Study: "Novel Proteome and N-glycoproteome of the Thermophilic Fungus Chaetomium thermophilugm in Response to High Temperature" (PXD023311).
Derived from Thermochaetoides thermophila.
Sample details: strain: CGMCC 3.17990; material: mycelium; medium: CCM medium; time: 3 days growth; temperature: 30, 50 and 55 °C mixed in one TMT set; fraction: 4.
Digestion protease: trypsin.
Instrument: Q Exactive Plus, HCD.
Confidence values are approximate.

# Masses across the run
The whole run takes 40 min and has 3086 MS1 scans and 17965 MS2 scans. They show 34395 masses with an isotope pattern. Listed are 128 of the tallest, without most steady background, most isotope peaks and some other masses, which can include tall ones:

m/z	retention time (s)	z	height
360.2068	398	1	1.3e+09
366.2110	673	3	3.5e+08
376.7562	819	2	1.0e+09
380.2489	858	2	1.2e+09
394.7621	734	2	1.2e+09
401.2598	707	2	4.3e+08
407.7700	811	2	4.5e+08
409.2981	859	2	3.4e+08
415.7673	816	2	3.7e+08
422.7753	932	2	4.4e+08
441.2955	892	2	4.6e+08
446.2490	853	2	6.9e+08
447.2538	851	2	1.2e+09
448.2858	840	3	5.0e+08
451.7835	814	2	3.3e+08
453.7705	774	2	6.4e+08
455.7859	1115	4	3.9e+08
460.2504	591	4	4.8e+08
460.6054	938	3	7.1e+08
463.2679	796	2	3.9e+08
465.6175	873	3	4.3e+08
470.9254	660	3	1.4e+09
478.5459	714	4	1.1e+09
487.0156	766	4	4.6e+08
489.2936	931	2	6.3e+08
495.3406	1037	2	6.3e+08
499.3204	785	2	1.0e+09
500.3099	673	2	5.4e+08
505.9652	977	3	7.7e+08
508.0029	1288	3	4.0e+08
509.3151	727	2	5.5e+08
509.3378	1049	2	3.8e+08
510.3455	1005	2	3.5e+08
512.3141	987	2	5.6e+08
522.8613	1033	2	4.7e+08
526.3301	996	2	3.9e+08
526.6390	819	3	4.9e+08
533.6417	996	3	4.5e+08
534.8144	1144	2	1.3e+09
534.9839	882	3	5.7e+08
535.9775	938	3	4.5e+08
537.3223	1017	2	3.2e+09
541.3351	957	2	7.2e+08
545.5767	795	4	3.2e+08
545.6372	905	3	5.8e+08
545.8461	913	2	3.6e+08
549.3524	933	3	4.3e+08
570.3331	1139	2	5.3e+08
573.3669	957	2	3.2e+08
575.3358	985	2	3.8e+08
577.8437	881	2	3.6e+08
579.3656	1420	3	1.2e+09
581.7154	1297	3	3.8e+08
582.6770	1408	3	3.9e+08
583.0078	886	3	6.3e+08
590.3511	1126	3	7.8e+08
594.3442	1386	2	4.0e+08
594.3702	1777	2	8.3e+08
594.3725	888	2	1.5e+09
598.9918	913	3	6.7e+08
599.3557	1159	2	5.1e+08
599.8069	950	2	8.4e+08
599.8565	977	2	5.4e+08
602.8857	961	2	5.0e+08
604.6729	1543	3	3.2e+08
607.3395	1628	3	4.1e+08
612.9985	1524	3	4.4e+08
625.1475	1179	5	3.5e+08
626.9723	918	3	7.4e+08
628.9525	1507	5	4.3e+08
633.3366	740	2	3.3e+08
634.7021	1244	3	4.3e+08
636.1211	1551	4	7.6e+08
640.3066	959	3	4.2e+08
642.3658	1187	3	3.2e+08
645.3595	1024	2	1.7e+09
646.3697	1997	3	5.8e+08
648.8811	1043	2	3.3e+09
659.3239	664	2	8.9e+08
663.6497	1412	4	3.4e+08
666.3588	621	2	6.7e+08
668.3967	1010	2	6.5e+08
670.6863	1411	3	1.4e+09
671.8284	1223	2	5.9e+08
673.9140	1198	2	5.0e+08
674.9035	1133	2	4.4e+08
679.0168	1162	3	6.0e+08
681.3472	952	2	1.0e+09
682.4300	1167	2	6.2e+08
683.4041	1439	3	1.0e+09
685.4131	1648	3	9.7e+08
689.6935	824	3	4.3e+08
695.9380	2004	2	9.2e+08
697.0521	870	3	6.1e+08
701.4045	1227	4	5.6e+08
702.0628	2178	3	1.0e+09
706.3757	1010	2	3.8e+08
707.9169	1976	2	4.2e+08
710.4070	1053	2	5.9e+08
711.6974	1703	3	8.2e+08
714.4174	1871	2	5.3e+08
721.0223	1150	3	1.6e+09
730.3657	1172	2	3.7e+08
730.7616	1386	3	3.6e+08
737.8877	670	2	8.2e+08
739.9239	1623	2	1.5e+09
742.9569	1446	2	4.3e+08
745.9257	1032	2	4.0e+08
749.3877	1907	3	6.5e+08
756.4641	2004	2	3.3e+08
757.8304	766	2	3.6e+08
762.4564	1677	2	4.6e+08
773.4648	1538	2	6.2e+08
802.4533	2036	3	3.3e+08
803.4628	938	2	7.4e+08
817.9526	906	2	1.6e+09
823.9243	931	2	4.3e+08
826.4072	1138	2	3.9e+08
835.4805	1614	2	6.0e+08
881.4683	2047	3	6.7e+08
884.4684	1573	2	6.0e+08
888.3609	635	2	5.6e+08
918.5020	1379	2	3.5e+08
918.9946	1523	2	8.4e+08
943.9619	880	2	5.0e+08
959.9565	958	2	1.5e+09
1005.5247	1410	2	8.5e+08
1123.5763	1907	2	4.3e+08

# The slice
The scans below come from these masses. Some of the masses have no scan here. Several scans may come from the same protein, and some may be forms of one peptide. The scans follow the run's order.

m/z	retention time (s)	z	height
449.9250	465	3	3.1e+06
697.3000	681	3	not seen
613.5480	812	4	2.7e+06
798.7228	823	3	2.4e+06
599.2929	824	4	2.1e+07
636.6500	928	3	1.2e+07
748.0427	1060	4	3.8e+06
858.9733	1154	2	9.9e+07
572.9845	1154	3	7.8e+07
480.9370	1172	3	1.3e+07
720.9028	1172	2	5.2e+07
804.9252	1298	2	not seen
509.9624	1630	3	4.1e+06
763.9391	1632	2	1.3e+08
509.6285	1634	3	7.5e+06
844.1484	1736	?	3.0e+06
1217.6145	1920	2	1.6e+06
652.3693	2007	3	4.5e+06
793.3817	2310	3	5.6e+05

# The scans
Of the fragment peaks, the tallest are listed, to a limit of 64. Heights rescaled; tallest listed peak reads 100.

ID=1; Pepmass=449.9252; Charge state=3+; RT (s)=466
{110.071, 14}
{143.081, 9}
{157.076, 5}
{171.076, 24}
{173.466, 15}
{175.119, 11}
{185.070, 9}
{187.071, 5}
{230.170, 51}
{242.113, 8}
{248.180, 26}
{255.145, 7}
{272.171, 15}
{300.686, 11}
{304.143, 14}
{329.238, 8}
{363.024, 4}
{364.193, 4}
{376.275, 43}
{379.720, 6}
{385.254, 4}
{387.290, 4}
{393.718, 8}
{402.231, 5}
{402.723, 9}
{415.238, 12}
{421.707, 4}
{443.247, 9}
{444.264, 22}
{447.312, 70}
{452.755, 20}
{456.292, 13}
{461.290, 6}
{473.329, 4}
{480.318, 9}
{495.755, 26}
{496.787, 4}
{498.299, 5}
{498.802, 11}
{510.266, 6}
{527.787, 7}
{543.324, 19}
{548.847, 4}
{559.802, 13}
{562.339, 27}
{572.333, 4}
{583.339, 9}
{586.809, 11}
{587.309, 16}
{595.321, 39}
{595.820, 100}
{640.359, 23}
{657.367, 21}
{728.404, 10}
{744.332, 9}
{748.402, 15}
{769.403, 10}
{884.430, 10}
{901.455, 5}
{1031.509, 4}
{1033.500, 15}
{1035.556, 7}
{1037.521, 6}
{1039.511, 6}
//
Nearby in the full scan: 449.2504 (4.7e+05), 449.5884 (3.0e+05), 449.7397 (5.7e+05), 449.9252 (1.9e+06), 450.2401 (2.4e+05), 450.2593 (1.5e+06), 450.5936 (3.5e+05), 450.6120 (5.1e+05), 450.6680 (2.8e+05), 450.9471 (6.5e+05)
ID: (+229.16)-VDRGEDAK(+229.16) (99%)
From: Vacuolar sorting protein Vps3844 C-terminal domain-containing protein (CTHT_0074560, G0SI55, Chaetomium thermophilum)
Peak annotations:
  230.17 cleaved tag
  300.69 b3^2+
  329.24 b1
  376.28 y1
  393.72 b5^2+
  444.26 b2
  447.31 y2
  452.76 y6^2+
  510.27 y7^2+
  562.34 y3
  583.34 b3-NH3
  640.36 b4-NH3
  748.40 y5
  769.40 b5-NH3
  884.43 b6-NH3
  901.46 b6

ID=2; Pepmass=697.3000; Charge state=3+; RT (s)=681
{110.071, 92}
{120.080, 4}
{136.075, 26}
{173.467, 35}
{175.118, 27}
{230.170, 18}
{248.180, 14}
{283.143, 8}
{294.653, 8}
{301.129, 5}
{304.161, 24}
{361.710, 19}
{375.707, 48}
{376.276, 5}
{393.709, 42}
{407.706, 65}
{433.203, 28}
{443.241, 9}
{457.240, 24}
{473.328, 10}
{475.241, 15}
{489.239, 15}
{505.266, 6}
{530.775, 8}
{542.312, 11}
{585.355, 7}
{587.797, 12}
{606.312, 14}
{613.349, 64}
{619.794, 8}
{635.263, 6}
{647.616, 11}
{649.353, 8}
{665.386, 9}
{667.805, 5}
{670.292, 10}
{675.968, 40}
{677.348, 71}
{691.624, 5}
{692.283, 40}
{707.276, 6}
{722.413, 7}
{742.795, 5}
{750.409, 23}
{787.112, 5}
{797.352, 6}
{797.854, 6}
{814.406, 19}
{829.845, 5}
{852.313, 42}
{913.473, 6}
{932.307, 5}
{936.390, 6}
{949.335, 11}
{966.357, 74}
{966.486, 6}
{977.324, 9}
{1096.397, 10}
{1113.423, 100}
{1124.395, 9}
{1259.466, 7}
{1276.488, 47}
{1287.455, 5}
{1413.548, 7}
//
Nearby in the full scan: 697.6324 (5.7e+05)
ID: (+229.16)-M(+15.99)QTAHYFNC(+57.02)GSDEER (99%)
From: 1,3-beta-glucanosyltransferase (CTHT_0035460, G0S6S8, Chaetomium thermophilum)
Peak annotations:
  110.07 immonium H
  120.08 immonium F
  136.08 immonium Y
  175.12 y1
  230.17 cleaved tag
  301.13 int. HY
  304.16 y2
  407.71 b5^2+
  433.20 y3
  489.24 b6^2+
  505.27 b2
  542.31 b3-CH4SO
  606.31 b3
  613.35 b4-CH4SO
  619.79 b8^2+
  635.26 y5
  649.35 a4
  675.97 parent-CH4SO^3+
  677.35 b4
  691.62 parent-NH3^3+
  692.28 y6
  707.28 y11^2+
  742.80 y12^2+
  750.41 b5-CH4SO
  814.41 b5
  852.31 y7
  913.47 b6-CH4SO
  949.34 y8-NH3
  966.36 y8
  1096.40 y9-NH3
  1113.42 y9
  1259.47 y10-NH3
  1276.49 y10
  1413.55 y11

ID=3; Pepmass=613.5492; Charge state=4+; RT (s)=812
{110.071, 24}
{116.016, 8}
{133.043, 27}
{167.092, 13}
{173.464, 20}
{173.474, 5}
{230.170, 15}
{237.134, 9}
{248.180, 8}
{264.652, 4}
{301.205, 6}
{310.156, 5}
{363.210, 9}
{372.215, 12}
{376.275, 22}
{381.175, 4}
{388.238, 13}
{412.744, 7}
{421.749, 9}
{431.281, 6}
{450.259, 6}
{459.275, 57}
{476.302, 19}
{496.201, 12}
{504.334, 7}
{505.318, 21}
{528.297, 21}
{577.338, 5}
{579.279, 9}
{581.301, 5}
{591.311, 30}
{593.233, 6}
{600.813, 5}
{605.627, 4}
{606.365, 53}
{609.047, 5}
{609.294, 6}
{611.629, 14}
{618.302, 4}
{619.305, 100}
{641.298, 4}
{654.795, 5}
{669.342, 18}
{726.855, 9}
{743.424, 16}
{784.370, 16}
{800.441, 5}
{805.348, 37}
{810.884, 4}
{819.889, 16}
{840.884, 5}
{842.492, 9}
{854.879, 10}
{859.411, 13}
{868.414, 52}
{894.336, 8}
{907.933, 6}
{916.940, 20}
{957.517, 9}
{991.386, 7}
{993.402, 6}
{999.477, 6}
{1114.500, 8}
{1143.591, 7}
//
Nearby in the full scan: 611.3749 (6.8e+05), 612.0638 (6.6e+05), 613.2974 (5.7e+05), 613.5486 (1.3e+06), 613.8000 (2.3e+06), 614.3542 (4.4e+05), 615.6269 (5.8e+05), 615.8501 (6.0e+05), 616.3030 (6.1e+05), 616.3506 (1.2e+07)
ID: (+229.16)-ASAC(+57.02)PPADDH(+57.02)WDVHTEK(+229.16) (90%)
From: 1,3-beta-glucanosyltransferase (CTHT_0035460, G0S6S8, Chaetomium thermophilum)
Peak annotations:
  110.07 immonium H
  133.04 immonium C(cam)
  230.17 cleaved tag
  237.13 int. VH
  301.21 b1
  363.21 y4-H2O^2+
  372.22 y4^2+
  376.28 y1
  381.18 int. PPAD
  388.24 b2
  412.74 y5-H2O^2+
  421.75 y5^2+
  431.28 a3
  459.28 b3
  496.20 int. PPADD
  505.32 y2
  579.28 y12^3+
  591.31 a4
  593.23 int. PADDH(+57.02)
  606.37 y3
  609.05 parent-H2O^4+
  609.29 parent-NH3^4+
  611.63 y13^3+
  619.31 b4
  654.80 b10^2+
  669.34 y8^2+
  726.86 y9^2+
  743.42 y4
  784.37 y10^2+
  805.35 b12^2+
  810.88 y11-H2O^2+
  819.89 y11^2+
  842.49 y5
  854.88 b13^2+
  859.41 y12-H2O^2+
  868.41 y12^2+
  907.93 y13-H2O^2+
  916.94 y13^2+
  957.52 y6
  999.48 b8
  1114.50 b9
  1143.59 y7

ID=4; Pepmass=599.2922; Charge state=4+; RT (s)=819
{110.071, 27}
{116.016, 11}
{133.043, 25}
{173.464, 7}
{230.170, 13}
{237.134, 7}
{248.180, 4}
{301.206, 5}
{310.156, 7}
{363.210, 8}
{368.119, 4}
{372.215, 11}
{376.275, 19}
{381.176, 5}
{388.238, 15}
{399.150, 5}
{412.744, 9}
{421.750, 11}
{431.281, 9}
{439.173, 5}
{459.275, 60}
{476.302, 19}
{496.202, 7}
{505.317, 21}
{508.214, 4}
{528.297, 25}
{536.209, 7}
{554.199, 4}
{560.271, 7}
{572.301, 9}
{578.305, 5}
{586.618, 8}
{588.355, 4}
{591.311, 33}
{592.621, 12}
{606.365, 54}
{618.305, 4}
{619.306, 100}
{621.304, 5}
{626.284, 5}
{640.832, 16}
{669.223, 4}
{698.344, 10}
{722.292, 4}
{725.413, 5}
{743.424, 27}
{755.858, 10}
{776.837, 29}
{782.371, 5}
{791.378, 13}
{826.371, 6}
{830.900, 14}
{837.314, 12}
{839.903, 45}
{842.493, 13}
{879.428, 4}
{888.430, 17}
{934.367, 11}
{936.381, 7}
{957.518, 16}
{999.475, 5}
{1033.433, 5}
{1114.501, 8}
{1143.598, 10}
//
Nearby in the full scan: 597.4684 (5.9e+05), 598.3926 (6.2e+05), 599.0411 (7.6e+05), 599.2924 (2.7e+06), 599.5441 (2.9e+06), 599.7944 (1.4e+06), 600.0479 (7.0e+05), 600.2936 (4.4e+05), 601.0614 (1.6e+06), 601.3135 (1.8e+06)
Relative to scan 3, the neutral mass is about 57.03 Da lighter. Recurring here: scan 3's y2, y3, y4, y4^2+, y5, y5^2+, y6 and y7. Shifted by that mass, divided by the ion's charge: that scan's b10^2+ to 626.28, b12^2+ to 776.84, b13^2+ to 826.37, y8^2+ to 640.83, y9^2+ to 698.34.
ID: (+229.16)-ASAC(+57.02)PPADDHWDVHTEK(+229.16) (99%)
From: 1,3-beta-glucanosyltransferase (CTHT_0035460, G0S6S8, Chaetomium thermophilum)
Peak annotations:
  110.07 immonium H
  133.04 immonium C(cam)
  230.17 cleaved tag
  237.13 int. VH
  301.21 b1
  363.21 y4-H2O^2+
  368.12 int. DDH
  372.22 y4^2+
  376.28 y1
  381.18 int. PPAD
  388.24 b2
  399.15 int. PADD
  412.74 y5-H2O^2+
  421.75 y5^2+
  431.28 a3
  439.17 int. DHW
  459.28 b3
  496.20 int. PPADD
  505.32 y2
  536.21 int. PADDH
  554.20 int. DDHW
  560.27 y12^3+
  572.30 y7^2+
  588.36 y3-H2O
  591.31 a4
  592.62 y13^3+
  606.37 y3
  619.31 b4
  626.28 b10^2+
  640.83 y8^2+
  698.34 y9^2+
  722.29 int. PADDHW
  725.41 y4-H2O
  743.42 y4
  755.86 y10^2+
  776.84 b12^2+
  782.37 y11-H2O^2+
  791.38 y11^2+
  826.37 b13^2+
  830.90 y12-H2O^2+
  839.90 y12^2+
  842.49 y5
  879.43 y13-H2O^2+
  888.43 y13^2+
  957.52 y6
  999.48 b8
  1114.50 b9
  1143.60 y7

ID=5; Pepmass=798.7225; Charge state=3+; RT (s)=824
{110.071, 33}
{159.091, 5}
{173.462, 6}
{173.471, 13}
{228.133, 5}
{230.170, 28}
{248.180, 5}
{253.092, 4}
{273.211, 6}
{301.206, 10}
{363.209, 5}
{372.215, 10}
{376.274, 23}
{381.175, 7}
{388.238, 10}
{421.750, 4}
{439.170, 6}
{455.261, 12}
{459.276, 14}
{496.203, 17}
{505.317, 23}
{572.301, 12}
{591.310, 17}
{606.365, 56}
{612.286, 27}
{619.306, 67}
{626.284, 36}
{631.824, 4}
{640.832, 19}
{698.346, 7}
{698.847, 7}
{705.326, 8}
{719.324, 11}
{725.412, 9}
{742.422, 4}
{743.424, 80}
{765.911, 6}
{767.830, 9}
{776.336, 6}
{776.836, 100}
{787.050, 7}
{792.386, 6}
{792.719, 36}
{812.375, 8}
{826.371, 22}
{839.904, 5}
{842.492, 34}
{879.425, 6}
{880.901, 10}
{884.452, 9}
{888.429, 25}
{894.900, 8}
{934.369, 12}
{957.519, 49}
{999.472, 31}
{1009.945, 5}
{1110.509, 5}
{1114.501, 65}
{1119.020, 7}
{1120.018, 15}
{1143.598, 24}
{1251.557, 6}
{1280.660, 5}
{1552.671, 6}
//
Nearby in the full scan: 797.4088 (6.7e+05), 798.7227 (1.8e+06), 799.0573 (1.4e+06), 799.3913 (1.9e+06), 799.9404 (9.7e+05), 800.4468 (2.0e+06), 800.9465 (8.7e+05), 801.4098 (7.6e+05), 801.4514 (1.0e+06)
Same neutral mass as scan 4, in a different charge state and at about the same time. Shared peaks include scan 4's y5^2+, y6, y7, y7^2+, y8^2+, y9^2+, y12^2+ and y13^2+.
ID: (+229.16)-ASAC(+57.02)PPADDHWDVHTEK(+229.16) (99%)
From: 1,3-beta-glucanosyltransferase (CTHT_0035460, G0S6S8, Chaetomium thermophilum)
Peak annotations:
  110.07 immonium H
  159.09 immonium W
  230.17 cleaved tag
  253.09 int. DH
  273.21 a1
  301.21 b1
  363.21 y4-H2O^2+
  372.22 y4^2+
  376.27 y1
  381.18 int. PPAD
  388.24 b2
  421.75 y5^2+
  439.17 int. DHW
  459.28 b3
  496.20 int. PPADD
  505.32 y2
  572.30 y7^2+
  591.31 a4
  606.37 y3
  619.31 b4
  626.28 b10^2+
  631.82 y8-H2O^2+
  640.83 y8^2+
  698.35 y9^2+
  698.85 y9^2+ isotope
  719.32 b11^2+
  725.41 y4-H2O
  743.42 y4
  767.83 b12-H2O^2+
  776.84 b12^2+
  792.72 parent-H2O^3+
  826.37 b13^2+
  839.90 y12^2+
  842.49 y5
  879.43 y13-H2O^2+
  884.45 b7
  888.43 y13^2+
  894.90 b14^2+
  957.52 y6
  999.47 b8
  1009.95 b16^2+
  1114.50 b9
  1143.60 y7
  1251.56 b10
  1280.66 y8
  1552.67 b12

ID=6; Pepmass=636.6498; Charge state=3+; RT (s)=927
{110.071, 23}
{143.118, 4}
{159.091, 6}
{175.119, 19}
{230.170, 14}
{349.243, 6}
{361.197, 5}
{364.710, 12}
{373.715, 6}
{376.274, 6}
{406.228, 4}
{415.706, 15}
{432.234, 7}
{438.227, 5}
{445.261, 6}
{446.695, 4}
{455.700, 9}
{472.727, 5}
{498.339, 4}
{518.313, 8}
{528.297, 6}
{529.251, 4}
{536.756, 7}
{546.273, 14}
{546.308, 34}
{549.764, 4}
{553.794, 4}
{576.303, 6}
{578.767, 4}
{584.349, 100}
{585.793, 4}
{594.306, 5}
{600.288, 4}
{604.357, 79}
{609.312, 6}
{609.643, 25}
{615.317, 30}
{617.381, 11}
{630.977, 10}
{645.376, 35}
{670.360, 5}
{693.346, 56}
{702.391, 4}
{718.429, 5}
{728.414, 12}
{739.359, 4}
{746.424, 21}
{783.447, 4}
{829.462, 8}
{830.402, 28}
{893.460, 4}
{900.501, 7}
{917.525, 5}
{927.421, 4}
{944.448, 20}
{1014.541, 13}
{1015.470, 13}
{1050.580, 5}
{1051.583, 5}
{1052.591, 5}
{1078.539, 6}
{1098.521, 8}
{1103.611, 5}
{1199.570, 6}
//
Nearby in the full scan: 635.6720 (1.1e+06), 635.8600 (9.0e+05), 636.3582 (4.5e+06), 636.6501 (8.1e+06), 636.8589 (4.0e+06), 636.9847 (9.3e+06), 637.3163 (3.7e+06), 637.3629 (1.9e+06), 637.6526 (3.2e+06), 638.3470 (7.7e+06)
ID: (+229.16)-TGGTVTM(+15.99)ANHFNAWR (99%)
From: Endo-1,4-beta-xylanase (CTHT_0042130, G0SAF9, Chaetomium thermophilum)
Peak annotations:
  110.07 immonium H
  159.09 immonium W
  175.12 y1
  230.17 cleaved tag
  361.20 y2
  415.71 y6^2+
  432.23 y3
  445.26 b3
  472.73 y7^2+
  518.31 a4
  528.30 b4-H2O
  529.25 y4-NH3
  546.27 y4
  546.31 b4
  615.32 parent-CH4SO^3+
  617.38 a5
  630.98 parent-NH3^3+
  645.38 b5
  693.35 y5
  718.43 a6
  728.41 b6-H2O
  746.42 b6
  829.46 b7-CH4SO
  830.40 y6
  893.46 b7
  900.50 b8-CH4SO
  927.42 y7-NH3
  944.45 y7
  1014.54 b9-CH4SO
  1078.54 b9
  1098.52 y9-CH4SO
  1199.57 y10-CH4SO

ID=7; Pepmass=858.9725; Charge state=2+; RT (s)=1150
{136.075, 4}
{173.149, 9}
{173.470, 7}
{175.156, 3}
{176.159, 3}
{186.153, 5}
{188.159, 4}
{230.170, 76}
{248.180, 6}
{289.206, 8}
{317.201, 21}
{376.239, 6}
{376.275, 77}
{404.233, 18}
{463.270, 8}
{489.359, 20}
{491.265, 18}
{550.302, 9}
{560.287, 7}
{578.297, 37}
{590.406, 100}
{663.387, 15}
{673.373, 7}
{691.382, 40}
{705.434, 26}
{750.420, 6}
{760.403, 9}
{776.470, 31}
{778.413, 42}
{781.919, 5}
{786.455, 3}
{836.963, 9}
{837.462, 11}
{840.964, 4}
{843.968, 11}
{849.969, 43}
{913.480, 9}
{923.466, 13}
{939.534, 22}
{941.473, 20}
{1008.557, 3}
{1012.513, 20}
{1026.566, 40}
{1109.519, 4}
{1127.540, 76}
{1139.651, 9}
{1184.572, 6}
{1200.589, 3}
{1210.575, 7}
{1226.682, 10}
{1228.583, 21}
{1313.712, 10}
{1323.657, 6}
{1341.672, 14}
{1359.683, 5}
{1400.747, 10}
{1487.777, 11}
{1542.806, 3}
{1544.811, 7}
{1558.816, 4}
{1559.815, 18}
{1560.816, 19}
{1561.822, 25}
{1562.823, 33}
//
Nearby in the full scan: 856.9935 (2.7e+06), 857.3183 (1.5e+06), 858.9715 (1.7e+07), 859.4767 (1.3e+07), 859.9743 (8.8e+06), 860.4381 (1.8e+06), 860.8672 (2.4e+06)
ID: (+229.16)-SSSSLSYADTIK(+229.16) (99%)
From: Succinate--CoA ligase [ADP-forming] subunit alpha, mitochondrial (CTHT_0068800, G0SH58, Chaetomium thermophilum)
Peak annotations:
  136.08 immonium Y
  230.17 cleaved tag
  289.21 a1
  317.20 b1
  376.24 a2
  376.28 y1
  404.23 b2
  463.27 a3
  489.36 y2
  491.27 b3
  550.30 a4
  560.29 b4-H2O
  578.30 b4
  590.41 y3
  663.39 a5
  673.37 b5-H2O
  691.38 b5
  705.43 y4
  750.42 a6
  760.40 b6-H2O
  776.47 y5
  778.41 b6
  849.97 parent-H2O^2+
  913.48 a7
  923.47 b7-H2O
  939.53 y6
  941.47 b7
  1008.56 y7-H2O
  1012.51 b8
  1026.57 y7
  1109.52 b9-H2O
  1127.54 b9
  1139.65 y8
  1200.59 a10
  1210.58 b10-H2O
  1226.68 y9
  1228.58 b10
  1313.71 y10
  1323.66 b11-H2O
  1341.67 b11
  1400.75 y11

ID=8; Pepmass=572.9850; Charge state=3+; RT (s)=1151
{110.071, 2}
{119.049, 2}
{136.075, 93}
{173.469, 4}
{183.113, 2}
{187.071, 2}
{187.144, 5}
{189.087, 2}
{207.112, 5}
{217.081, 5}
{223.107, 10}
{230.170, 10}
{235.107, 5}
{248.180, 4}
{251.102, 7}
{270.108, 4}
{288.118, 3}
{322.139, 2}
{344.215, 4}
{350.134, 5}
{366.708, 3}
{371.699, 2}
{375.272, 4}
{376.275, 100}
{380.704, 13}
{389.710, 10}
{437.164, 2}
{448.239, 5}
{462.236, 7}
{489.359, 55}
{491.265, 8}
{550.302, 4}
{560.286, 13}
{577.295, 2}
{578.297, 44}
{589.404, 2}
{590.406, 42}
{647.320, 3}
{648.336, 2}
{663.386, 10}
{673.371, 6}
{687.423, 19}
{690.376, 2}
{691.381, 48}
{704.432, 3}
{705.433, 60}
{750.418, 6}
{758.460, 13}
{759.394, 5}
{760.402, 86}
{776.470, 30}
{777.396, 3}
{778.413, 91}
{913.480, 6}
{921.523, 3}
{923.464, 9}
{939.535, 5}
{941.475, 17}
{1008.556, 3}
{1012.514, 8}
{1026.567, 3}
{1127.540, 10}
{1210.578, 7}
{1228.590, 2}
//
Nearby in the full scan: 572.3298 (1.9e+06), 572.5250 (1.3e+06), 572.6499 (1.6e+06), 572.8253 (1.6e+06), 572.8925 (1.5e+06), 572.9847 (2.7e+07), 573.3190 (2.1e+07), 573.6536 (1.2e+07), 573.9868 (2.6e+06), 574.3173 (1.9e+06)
Same neutral mass as scan 7, at another charge and at about the same time. The peaks in common include scan 7's b10, y1, y2, y3, y4, y5, y6 and y7.
ID: (+229.16)-SSSSLSYADTIK(+229.16) (99%)
From: Succinate--CoA ligase [ADP-forming] subunit alpha, mitochondrial (CTHT_0068800, G0SH58, Chaetomium thermophilum)
Peak annotations:
  136.08 immonium Y
  187.07 int. AD
  189.09 int. DT-CO
  207.11 int. YA-CO
  217.08 int. DT
  223.11 int. SY-CO
  230.17 cleaved tag
  235.11 int. YA
  251.10 int. SY
  270.11 int. ADT-H2O
  288.12 int. ADT
  322.14 int. SYA
  344.22 y4-H2O^2+
  350.13 int. YAD
  376.28 y1
  437.16 int. SYAD
  489.36 y2
  491.27 b3
  550.30 a4
  560.29 b4-H2O
  578.30 b4
  590.41 y3
  663.39 a5
  673.37 b5-H2O
  687.42 y4-H2O
  691.38 b5
  705.43 y4
  750.42 a6
  758.46 y5-H2O
  760.40 b6-H2O
  776.47 y5
  778.41 b6
  913.48 a7
  921.52 y6-H2O
  923.46 b7-H2O
  939.54 y6
  941.48 b7
  1008.56 y7-H2O
  1012.51 b8
  1026.57 y7
  1127.54 b9
  1210.58 b10-H2O
  1228.59 b10

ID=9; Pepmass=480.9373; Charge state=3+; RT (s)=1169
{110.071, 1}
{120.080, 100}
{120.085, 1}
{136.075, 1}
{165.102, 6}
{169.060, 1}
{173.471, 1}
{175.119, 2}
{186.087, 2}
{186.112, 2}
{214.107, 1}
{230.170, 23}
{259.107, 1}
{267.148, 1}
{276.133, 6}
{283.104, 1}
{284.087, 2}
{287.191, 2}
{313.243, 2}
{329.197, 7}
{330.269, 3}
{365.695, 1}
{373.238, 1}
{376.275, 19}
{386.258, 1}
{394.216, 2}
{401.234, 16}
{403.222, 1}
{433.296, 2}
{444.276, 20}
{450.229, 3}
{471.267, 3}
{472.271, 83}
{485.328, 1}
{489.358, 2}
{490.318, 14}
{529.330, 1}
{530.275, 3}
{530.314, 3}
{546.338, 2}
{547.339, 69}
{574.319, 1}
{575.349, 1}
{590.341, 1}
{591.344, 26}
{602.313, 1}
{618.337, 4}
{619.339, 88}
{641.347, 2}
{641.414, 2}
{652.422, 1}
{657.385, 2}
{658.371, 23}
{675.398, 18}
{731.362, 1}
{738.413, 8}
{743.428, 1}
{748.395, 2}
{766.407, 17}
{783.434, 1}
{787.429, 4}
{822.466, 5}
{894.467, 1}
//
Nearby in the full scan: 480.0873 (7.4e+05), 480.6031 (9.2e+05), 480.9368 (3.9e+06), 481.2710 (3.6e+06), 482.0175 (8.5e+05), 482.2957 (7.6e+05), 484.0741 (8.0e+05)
ID: (+229.16)-GNAFFQGNK(+229.16) (99%)
From: 1,3-beta-glucanosyltransferase (CTHT_0035460, G0S6S8, Chaetomium thermophilum)
Peak annotations:
  120.08 immonium F
  186.09 int. NA
  230.17 cleaved tag
  276.13 int. FQ
  287.19 b1
  373.24 a2
  376.28 y1
  401.23 b2
  403.22 y5-NH3^2+
  444.28 a3
  472.27 b3
  490.32 y2
  529.33 y3-H2O
  530.31 y3-NH3
  547.34 y3
  591.34 a4
  602.31 b4-NH3
  619.34 b4
  657.39 y4-H2O
  658.37 y4-NH3
  675.40 y4
  738.41 a5
  748.40 b5-H2O
  766.41 b5
  822.47 y5
  894.47 b6

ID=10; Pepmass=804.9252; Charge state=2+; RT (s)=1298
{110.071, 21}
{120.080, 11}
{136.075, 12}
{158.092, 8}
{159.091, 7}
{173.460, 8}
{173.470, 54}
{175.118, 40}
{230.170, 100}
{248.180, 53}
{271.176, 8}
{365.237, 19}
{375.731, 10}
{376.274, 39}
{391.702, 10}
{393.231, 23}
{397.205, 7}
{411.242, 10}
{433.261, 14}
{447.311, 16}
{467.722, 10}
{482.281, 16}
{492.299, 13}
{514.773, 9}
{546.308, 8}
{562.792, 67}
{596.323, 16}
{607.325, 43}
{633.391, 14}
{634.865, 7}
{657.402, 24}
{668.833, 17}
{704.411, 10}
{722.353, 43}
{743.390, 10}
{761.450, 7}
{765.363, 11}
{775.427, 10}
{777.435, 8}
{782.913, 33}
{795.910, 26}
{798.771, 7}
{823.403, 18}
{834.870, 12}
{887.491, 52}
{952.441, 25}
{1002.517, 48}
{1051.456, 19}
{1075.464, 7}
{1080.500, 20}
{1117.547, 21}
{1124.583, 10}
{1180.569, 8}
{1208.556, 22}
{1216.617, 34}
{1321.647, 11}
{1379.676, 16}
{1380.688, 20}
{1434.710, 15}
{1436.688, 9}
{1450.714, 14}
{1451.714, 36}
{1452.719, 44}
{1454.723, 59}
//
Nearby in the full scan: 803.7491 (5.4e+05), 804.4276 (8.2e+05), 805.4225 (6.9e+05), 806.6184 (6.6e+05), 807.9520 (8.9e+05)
ID: (+229.16)-YVDDTEQQLLR (99%)
From: Suppressor protein spt23-like protein (CTHT_0008320, G0S009, Chaetomium thermophilum)
Peak annotations:
  136.08 immonium Y
  158.09 y1-NH3
  175.12 y1
  230.17 cleaved tag
  271.18 y2-NH3
  365.24 a1
  393.23 b1
  492.30 b2
  607.33 b3
  657.40 y5
  722.35 b4
  795.91 parent-H2O^2+
  823.40 b5
  887.49 y7
  952.44 b6
  1002.52 y8
  1080.50 b7
  1117.55 y9
  1180.57 a8
  1208.56 b8
  1216.62 y10
  1321.65 b9
  1434.71 b10

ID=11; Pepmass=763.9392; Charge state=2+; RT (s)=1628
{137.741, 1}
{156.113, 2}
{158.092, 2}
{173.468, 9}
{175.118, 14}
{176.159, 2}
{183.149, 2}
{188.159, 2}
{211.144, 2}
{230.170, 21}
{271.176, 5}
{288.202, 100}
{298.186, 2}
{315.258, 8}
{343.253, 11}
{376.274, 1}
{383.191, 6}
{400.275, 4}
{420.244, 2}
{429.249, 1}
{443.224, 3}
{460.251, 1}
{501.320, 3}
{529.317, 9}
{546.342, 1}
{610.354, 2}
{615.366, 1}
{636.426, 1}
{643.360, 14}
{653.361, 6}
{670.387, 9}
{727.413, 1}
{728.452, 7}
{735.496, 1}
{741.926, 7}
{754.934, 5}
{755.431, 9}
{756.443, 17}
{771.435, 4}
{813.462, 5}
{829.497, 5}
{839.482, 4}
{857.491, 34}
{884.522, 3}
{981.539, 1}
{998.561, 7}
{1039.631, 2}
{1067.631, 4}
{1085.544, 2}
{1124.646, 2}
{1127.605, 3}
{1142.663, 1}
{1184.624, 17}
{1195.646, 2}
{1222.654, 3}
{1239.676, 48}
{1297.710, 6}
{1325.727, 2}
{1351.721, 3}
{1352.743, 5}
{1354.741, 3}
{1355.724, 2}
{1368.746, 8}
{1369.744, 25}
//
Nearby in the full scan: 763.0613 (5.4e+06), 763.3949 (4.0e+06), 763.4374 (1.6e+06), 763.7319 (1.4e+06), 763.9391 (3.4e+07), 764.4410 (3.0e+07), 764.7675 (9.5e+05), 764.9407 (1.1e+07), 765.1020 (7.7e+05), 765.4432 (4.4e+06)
ID: (+229.16)-LGENLTPLGDLR (99%)
From: Inositol-1-monophosphatase (CTHT_0038440, G0S8K8, Chaetomium thermophilum)
Peak annotations:
  158.09 y1-NH3
  175.12 y1
  183.15 int. PL-CO
  211.14 int. PL
  230.17 cleaved tag
  271.18 y2-NH3
  288.20 y2
  315.26 a1
  343.25 b1
  383.19 int. PLGD
  400.28 b2
  443.22 y4-NH3
  460.25 y4
  501.32 a3
  529.32 b3
  615.37 a4
  643.36 b4
  653.36 y6-NH3
  670.39 y6
  728.45 a5
  754.93 parent-H2O^2+
  755.43 parent-NH3^2+
  756.44 b5
  771.44 y7
  829.50 a6
  839.48 b6-H2O
  857.49 b6
  884.52 y8
  981.54 y9-NH3
  998.56 y9
  1039.63 a8
  1067.63 b8
  1124.65 b9
  1127.61 y10
  1184.62 y11
  1222.65 b10-NH3
  1239.68 b10

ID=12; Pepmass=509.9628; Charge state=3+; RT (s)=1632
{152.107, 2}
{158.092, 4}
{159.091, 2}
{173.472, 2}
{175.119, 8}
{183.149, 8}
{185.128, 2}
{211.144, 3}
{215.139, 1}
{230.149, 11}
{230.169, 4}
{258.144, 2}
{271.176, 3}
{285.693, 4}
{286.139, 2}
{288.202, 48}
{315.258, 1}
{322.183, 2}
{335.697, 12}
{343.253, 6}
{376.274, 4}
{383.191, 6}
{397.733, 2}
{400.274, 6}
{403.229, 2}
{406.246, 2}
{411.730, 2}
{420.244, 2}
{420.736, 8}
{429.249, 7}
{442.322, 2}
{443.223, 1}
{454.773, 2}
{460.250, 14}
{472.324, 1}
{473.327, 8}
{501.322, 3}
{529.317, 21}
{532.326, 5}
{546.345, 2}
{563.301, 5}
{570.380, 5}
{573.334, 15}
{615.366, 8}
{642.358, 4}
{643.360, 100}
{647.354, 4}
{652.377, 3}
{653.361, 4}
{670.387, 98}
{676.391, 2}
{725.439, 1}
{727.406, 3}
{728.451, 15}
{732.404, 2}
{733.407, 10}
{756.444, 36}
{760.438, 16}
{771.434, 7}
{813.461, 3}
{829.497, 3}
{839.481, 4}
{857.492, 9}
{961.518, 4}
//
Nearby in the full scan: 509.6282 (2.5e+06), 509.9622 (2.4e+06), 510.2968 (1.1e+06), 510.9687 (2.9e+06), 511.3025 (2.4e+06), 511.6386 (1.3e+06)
ID: (+229.16)-LGENLTPLGDLR with an M+1 precursor (99%)
From: Inositol-1-monophosphatase (CTHT_0038440, G0S8K8, Chaetomium thermophilum)
Peak annotations:
  158.09 y1-NH3
  175.12 y1
  183.15 int. PL-CO
  211.14 int. PL
  215.14 int. LT
  230.17 cleaved tag
  271.18 y2-NH3
  286.14 int. LGD
  288.20 y2
  315.26 a1
  335.70 y6^2+
  343.25 b1
  383.19 int. PLGD
  400.27 b2
  403.23 y3
  443.22 y4-NH3
  460.25 y4
  501.32 a3
  529.32 b3
  573.33 y5
  615.37 a4
  643.36 b4
  652.38 y6-H2O
  653.36 y6-NH3
  670.39 y6
  728.45 a5
  756.44 b5
  771.43 y7
  829.50 a6
  839.48 b6-H2O
  857.49 b6

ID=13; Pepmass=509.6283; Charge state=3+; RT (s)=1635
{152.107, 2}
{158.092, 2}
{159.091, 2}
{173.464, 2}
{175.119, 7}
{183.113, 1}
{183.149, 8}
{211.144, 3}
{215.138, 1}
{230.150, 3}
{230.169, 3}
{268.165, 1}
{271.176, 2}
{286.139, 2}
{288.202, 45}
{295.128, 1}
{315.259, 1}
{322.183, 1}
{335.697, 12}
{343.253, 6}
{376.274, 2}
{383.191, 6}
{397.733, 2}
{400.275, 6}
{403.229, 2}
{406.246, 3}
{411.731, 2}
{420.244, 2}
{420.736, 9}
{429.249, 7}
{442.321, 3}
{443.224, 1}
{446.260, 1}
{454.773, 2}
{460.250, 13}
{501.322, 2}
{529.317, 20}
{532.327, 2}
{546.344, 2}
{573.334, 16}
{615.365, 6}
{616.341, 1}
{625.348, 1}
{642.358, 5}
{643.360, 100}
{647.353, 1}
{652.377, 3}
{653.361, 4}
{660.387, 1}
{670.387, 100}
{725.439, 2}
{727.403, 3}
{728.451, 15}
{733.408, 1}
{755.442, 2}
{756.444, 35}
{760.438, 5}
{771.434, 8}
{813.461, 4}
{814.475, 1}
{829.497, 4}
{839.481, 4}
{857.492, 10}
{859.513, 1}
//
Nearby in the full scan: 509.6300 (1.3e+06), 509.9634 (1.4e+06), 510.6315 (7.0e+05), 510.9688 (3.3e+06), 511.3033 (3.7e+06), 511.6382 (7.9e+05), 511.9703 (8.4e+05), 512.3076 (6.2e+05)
The same neutral mass as scan 11, in a different charge state and at about the same time. The peaks in common include scan 11's b4, b5, b6, y1, y2, y4, y6 and y7.
ID: (+229.16)-LGENLTPLGDLR (99%)
From: Inositol-1-monophosphatase (CTHT_0038440, G0S8K8, Chaetomium thermophilum)
Peak annotations:
  158.09 y1-NH3
  175.12 y1
  183.15 int. PL-CO
  211.14 int. PL
  215.14 int. LT
  230.17 cleaved tag
  268.17 int. PLG
  271.18 y2-NH3
  286.14 int. LGD
  288.20 y2
  315.26 a1
  335.70 y6^2+
  343.25 b1
  383.19 int. PLGD
  400.28 b2
  403.23 y3
  443.22 y4-NH3
  460.25 y4
  501.32 a3
  529.32 b3
  573.33 y5
  615.37 a4
  625.35 b4-H2O
  643.36 b4
  652.38 y6-H2O
  653.36 y6-NH3
  670.39 y6
  728.45 a5
  756.44 b5
  771.43 y7
  829.50 a6
  839.48 b6-H2O
  857.49 b6

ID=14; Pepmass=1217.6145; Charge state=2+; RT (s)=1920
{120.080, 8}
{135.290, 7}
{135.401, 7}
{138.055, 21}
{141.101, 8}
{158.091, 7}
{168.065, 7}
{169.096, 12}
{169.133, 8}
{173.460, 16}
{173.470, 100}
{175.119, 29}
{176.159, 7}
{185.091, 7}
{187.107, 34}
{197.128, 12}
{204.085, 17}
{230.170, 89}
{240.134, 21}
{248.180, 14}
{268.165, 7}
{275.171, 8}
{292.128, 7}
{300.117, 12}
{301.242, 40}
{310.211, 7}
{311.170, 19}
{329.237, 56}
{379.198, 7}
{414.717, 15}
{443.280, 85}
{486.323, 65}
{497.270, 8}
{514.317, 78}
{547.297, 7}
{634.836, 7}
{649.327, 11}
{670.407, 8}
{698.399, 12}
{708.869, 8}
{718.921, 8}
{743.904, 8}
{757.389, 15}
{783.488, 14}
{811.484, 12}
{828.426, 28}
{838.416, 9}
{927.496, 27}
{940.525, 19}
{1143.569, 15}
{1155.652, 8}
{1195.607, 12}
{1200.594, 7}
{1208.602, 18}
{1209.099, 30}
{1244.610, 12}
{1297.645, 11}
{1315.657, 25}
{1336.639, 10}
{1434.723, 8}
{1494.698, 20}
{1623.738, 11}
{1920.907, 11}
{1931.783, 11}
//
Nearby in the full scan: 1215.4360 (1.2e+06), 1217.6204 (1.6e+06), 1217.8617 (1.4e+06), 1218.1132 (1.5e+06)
ID: (+229.16)-VNAPSIEGTSTFYQYWSVR (99%)
From: Endo-1,4-beta-xylanase (CTHT_0042130, G0SAF9, Chaetomium thermophilum)
Peak annotations:
  120.08 immonium F
  141.10 int. AP-CO
  158.09 y1-NH3
  169.10 int. AP
  175.12 y1
  185.09 int. PS
  187.11 int. SV
  230.17 cleaved tag
  292.13 int. YQ
  301.24 a1
  329.24 b1
  443.28 b2
  486.32 a3
  514.32 b3
  547.30 y4
  670.41 a5
  698.40 b5
  783.49 a6
  811.48 b6
  838.42 y6
  940.53 b7
  1208.60 parent-H2O^2+
  1209.10 parent-NH3^2+
  1336.64 y10
  1494.70 y12
  1623.74 y13
  1920.91 y16

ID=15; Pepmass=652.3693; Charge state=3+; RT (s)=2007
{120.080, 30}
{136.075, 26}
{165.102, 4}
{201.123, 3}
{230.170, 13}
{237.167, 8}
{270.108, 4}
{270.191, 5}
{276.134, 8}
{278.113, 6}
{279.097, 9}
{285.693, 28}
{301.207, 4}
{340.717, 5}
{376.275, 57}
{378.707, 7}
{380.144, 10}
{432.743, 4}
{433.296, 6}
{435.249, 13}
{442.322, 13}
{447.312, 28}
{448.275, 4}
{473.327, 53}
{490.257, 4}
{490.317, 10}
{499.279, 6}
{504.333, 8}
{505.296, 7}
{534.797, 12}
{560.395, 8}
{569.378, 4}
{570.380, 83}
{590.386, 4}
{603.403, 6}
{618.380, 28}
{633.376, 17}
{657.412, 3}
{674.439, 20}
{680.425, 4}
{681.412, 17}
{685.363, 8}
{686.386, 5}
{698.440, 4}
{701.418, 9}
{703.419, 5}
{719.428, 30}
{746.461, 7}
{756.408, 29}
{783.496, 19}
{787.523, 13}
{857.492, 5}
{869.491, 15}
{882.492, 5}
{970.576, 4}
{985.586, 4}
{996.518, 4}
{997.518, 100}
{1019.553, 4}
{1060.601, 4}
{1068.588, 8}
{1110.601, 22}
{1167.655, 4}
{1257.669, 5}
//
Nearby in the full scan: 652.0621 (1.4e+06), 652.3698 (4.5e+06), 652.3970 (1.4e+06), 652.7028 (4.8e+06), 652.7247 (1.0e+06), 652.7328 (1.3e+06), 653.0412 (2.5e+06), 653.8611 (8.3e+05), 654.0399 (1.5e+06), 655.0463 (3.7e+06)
ID: (+229.16)-AFGLTYDIFQPPK(+229.16) (99%)
From: Uncharacterized protein (CTHT_0037870, G0S879, Chaetomium thermophilum)
Peak annotations:
  120.08 immonium F
  136.08 immonium Y
  230.17 cleaved tag
  237.17 y2^2+
  276.13 int. FQ
  279.10 int. YD
  285.69 y3^2+
  301.21 b1
  376.28 y1
  380.14 int. TYD
  448.28 b2
  473.33 y2
  505.30 b3
  570.38 y3
  590.39 a4
  618.38 b4
  680.43 y4-H2O
  681.41 y4-NH3
  698.44 y4
  701.42 b5-H2O
  719.43 b5
  882.49 b6
  997.52 b7
  1110.60 b8
  1257.67 b9

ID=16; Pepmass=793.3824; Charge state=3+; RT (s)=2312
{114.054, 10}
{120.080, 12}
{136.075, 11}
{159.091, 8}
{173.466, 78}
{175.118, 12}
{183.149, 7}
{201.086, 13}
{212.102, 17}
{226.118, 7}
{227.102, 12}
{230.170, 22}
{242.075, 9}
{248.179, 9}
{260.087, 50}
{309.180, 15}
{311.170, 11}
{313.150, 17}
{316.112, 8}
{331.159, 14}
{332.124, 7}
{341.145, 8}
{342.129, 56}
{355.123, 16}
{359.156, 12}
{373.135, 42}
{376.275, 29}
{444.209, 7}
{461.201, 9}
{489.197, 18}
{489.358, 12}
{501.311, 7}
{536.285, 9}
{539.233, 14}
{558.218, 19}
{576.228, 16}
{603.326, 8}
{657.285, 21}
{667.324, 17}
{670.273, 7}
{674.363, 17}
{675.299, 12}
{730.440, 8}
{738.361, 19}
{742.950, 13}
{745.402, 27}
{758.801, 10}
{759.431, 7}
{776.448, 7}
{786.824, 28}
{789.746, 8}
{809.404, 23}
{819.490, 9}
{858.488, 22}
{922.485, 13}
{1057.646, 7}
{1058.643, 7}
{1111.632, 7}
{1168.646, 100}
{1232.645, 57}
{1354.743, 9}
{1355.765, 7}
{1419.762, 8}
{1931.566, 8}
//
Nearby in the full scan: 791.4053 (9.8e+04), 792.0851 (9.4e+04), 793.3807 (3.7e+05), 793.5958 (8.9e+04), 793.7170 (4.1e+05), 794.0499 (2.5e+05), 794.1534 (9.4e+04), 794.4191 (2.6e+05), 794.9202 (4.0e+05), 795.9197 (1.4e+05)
ID: unidentified

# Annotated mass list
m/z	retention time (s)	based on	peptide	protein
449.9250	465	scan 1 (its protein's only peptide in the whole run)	(+229.16)-VDRGEDAK(+229.16)	Vacuolar sorting protein Vps3844 C-terminal domain-containing protein (G0SI55) (rests on one peptide)
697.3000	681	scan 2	(+229.16)-M(+15.99)QTAHYFNC(+57.02)GSDEER	1,3-beta-glucanosyltransferase (G0S6S8)
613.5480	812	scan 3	(+229.16)-ASAC(+57.02)PPADDH(+57.02)WDVHTEK(+229.16)	1,3-beta-glucanosyltransferase (G0S6S8)
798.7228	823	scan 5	(+229.16)-ASAC(+57.02)PPADDHWDVHTEK(+229.16)	1,3-beta-glucanosyltransferase (G0S6S8)
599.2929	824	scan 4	(+229.16)-ASAC(+57.02)PPADDHWDVHTEK(+229.16)	1,3-beta-glucanosyltransferase (G0S6S8)
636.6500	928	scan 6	(+229.16)-TGGTVTM(+15.99)ANHFNAWR	Endo-1,4-beta-xylanase (G0SAF9)
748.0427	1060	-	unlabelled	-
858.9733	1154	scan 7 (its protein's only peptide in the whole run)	(+229.16)-SSSSLSYADTIK(+229.16)	Succinate--CoA ligase [ADP-forming] subunit alpha, mitochondrial (G0SH58) (rests on one peptide)
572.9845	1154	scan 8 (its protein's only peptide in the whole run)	(+229.16)-SSSSLSYADTIK(+229.16)	Succinate--CoA ligase [ADP-forming] subunit alpha, mitochondrial (G0SH58) (rests on one peptide)
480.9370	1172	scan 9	(+229.16)-GNAFFQGNK(+229.16)	1,3-beta-glucanosyltransferase (G0S6S8)
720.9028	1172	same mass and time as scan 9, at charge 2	(+229.16)-GNAFFQGNK(+229.16)	1,3-beta-glucanosyltransferase (G0S6S8)
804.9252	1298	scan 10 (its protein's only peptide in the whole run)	(+229.16)-YVDDTEQQLLR	Suppressor protein spt23-like protein (G0S009) (rests on one peptide)
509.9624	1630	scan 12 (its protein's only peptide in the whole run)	(+229.16)-LGENLTPLGDLR with an M+1 precursor	Inositol-1-monophosphatase (G0S8K8) (rests on one peptide)
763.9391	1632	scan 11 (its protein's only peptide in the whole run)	(+229.16)-LGENLTPLGDLR	Inositol-1-monophosphatase (G0S8K8) (rests on one peptide)
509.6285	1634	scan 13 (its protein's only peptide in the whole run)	(+229.16)-LGENLTPLGDLR	Inositol-1-monophosphatase (G0S8K8) (rests on one peptide)
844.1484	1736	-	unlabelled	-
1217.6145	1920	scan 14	(+229.16)-VNAPSIEGTSTFYQYWSVR	Endo-1,4-beta-xylanase (G0SAF9)
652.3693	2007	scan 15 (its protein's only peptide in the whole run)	(+229.16)-AFGLTYDIFQPPK(+229.16)	Uncharacterized protein (G0S879) (rests on one peptide)
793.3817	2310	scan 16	unlabelled	-

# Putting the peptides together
- Scans 2, 3, 4, 5 and 9: 3 peptides of 1,3-beta-glucanosyltransferase (CTHT_0035460, G0S6S8, Chaetomium thermophilum). These scans cover residues 39-47, 211-225 and 354-370 of its 453 residues.
- Scans 6 and 14: 2 peptides of Endo-1,4-beta-xylanase (CTHT_0042130, G0SAF9, Chaetomium thermophilum). These scans cover residues 134-152 and 157-171 of its 269 residues.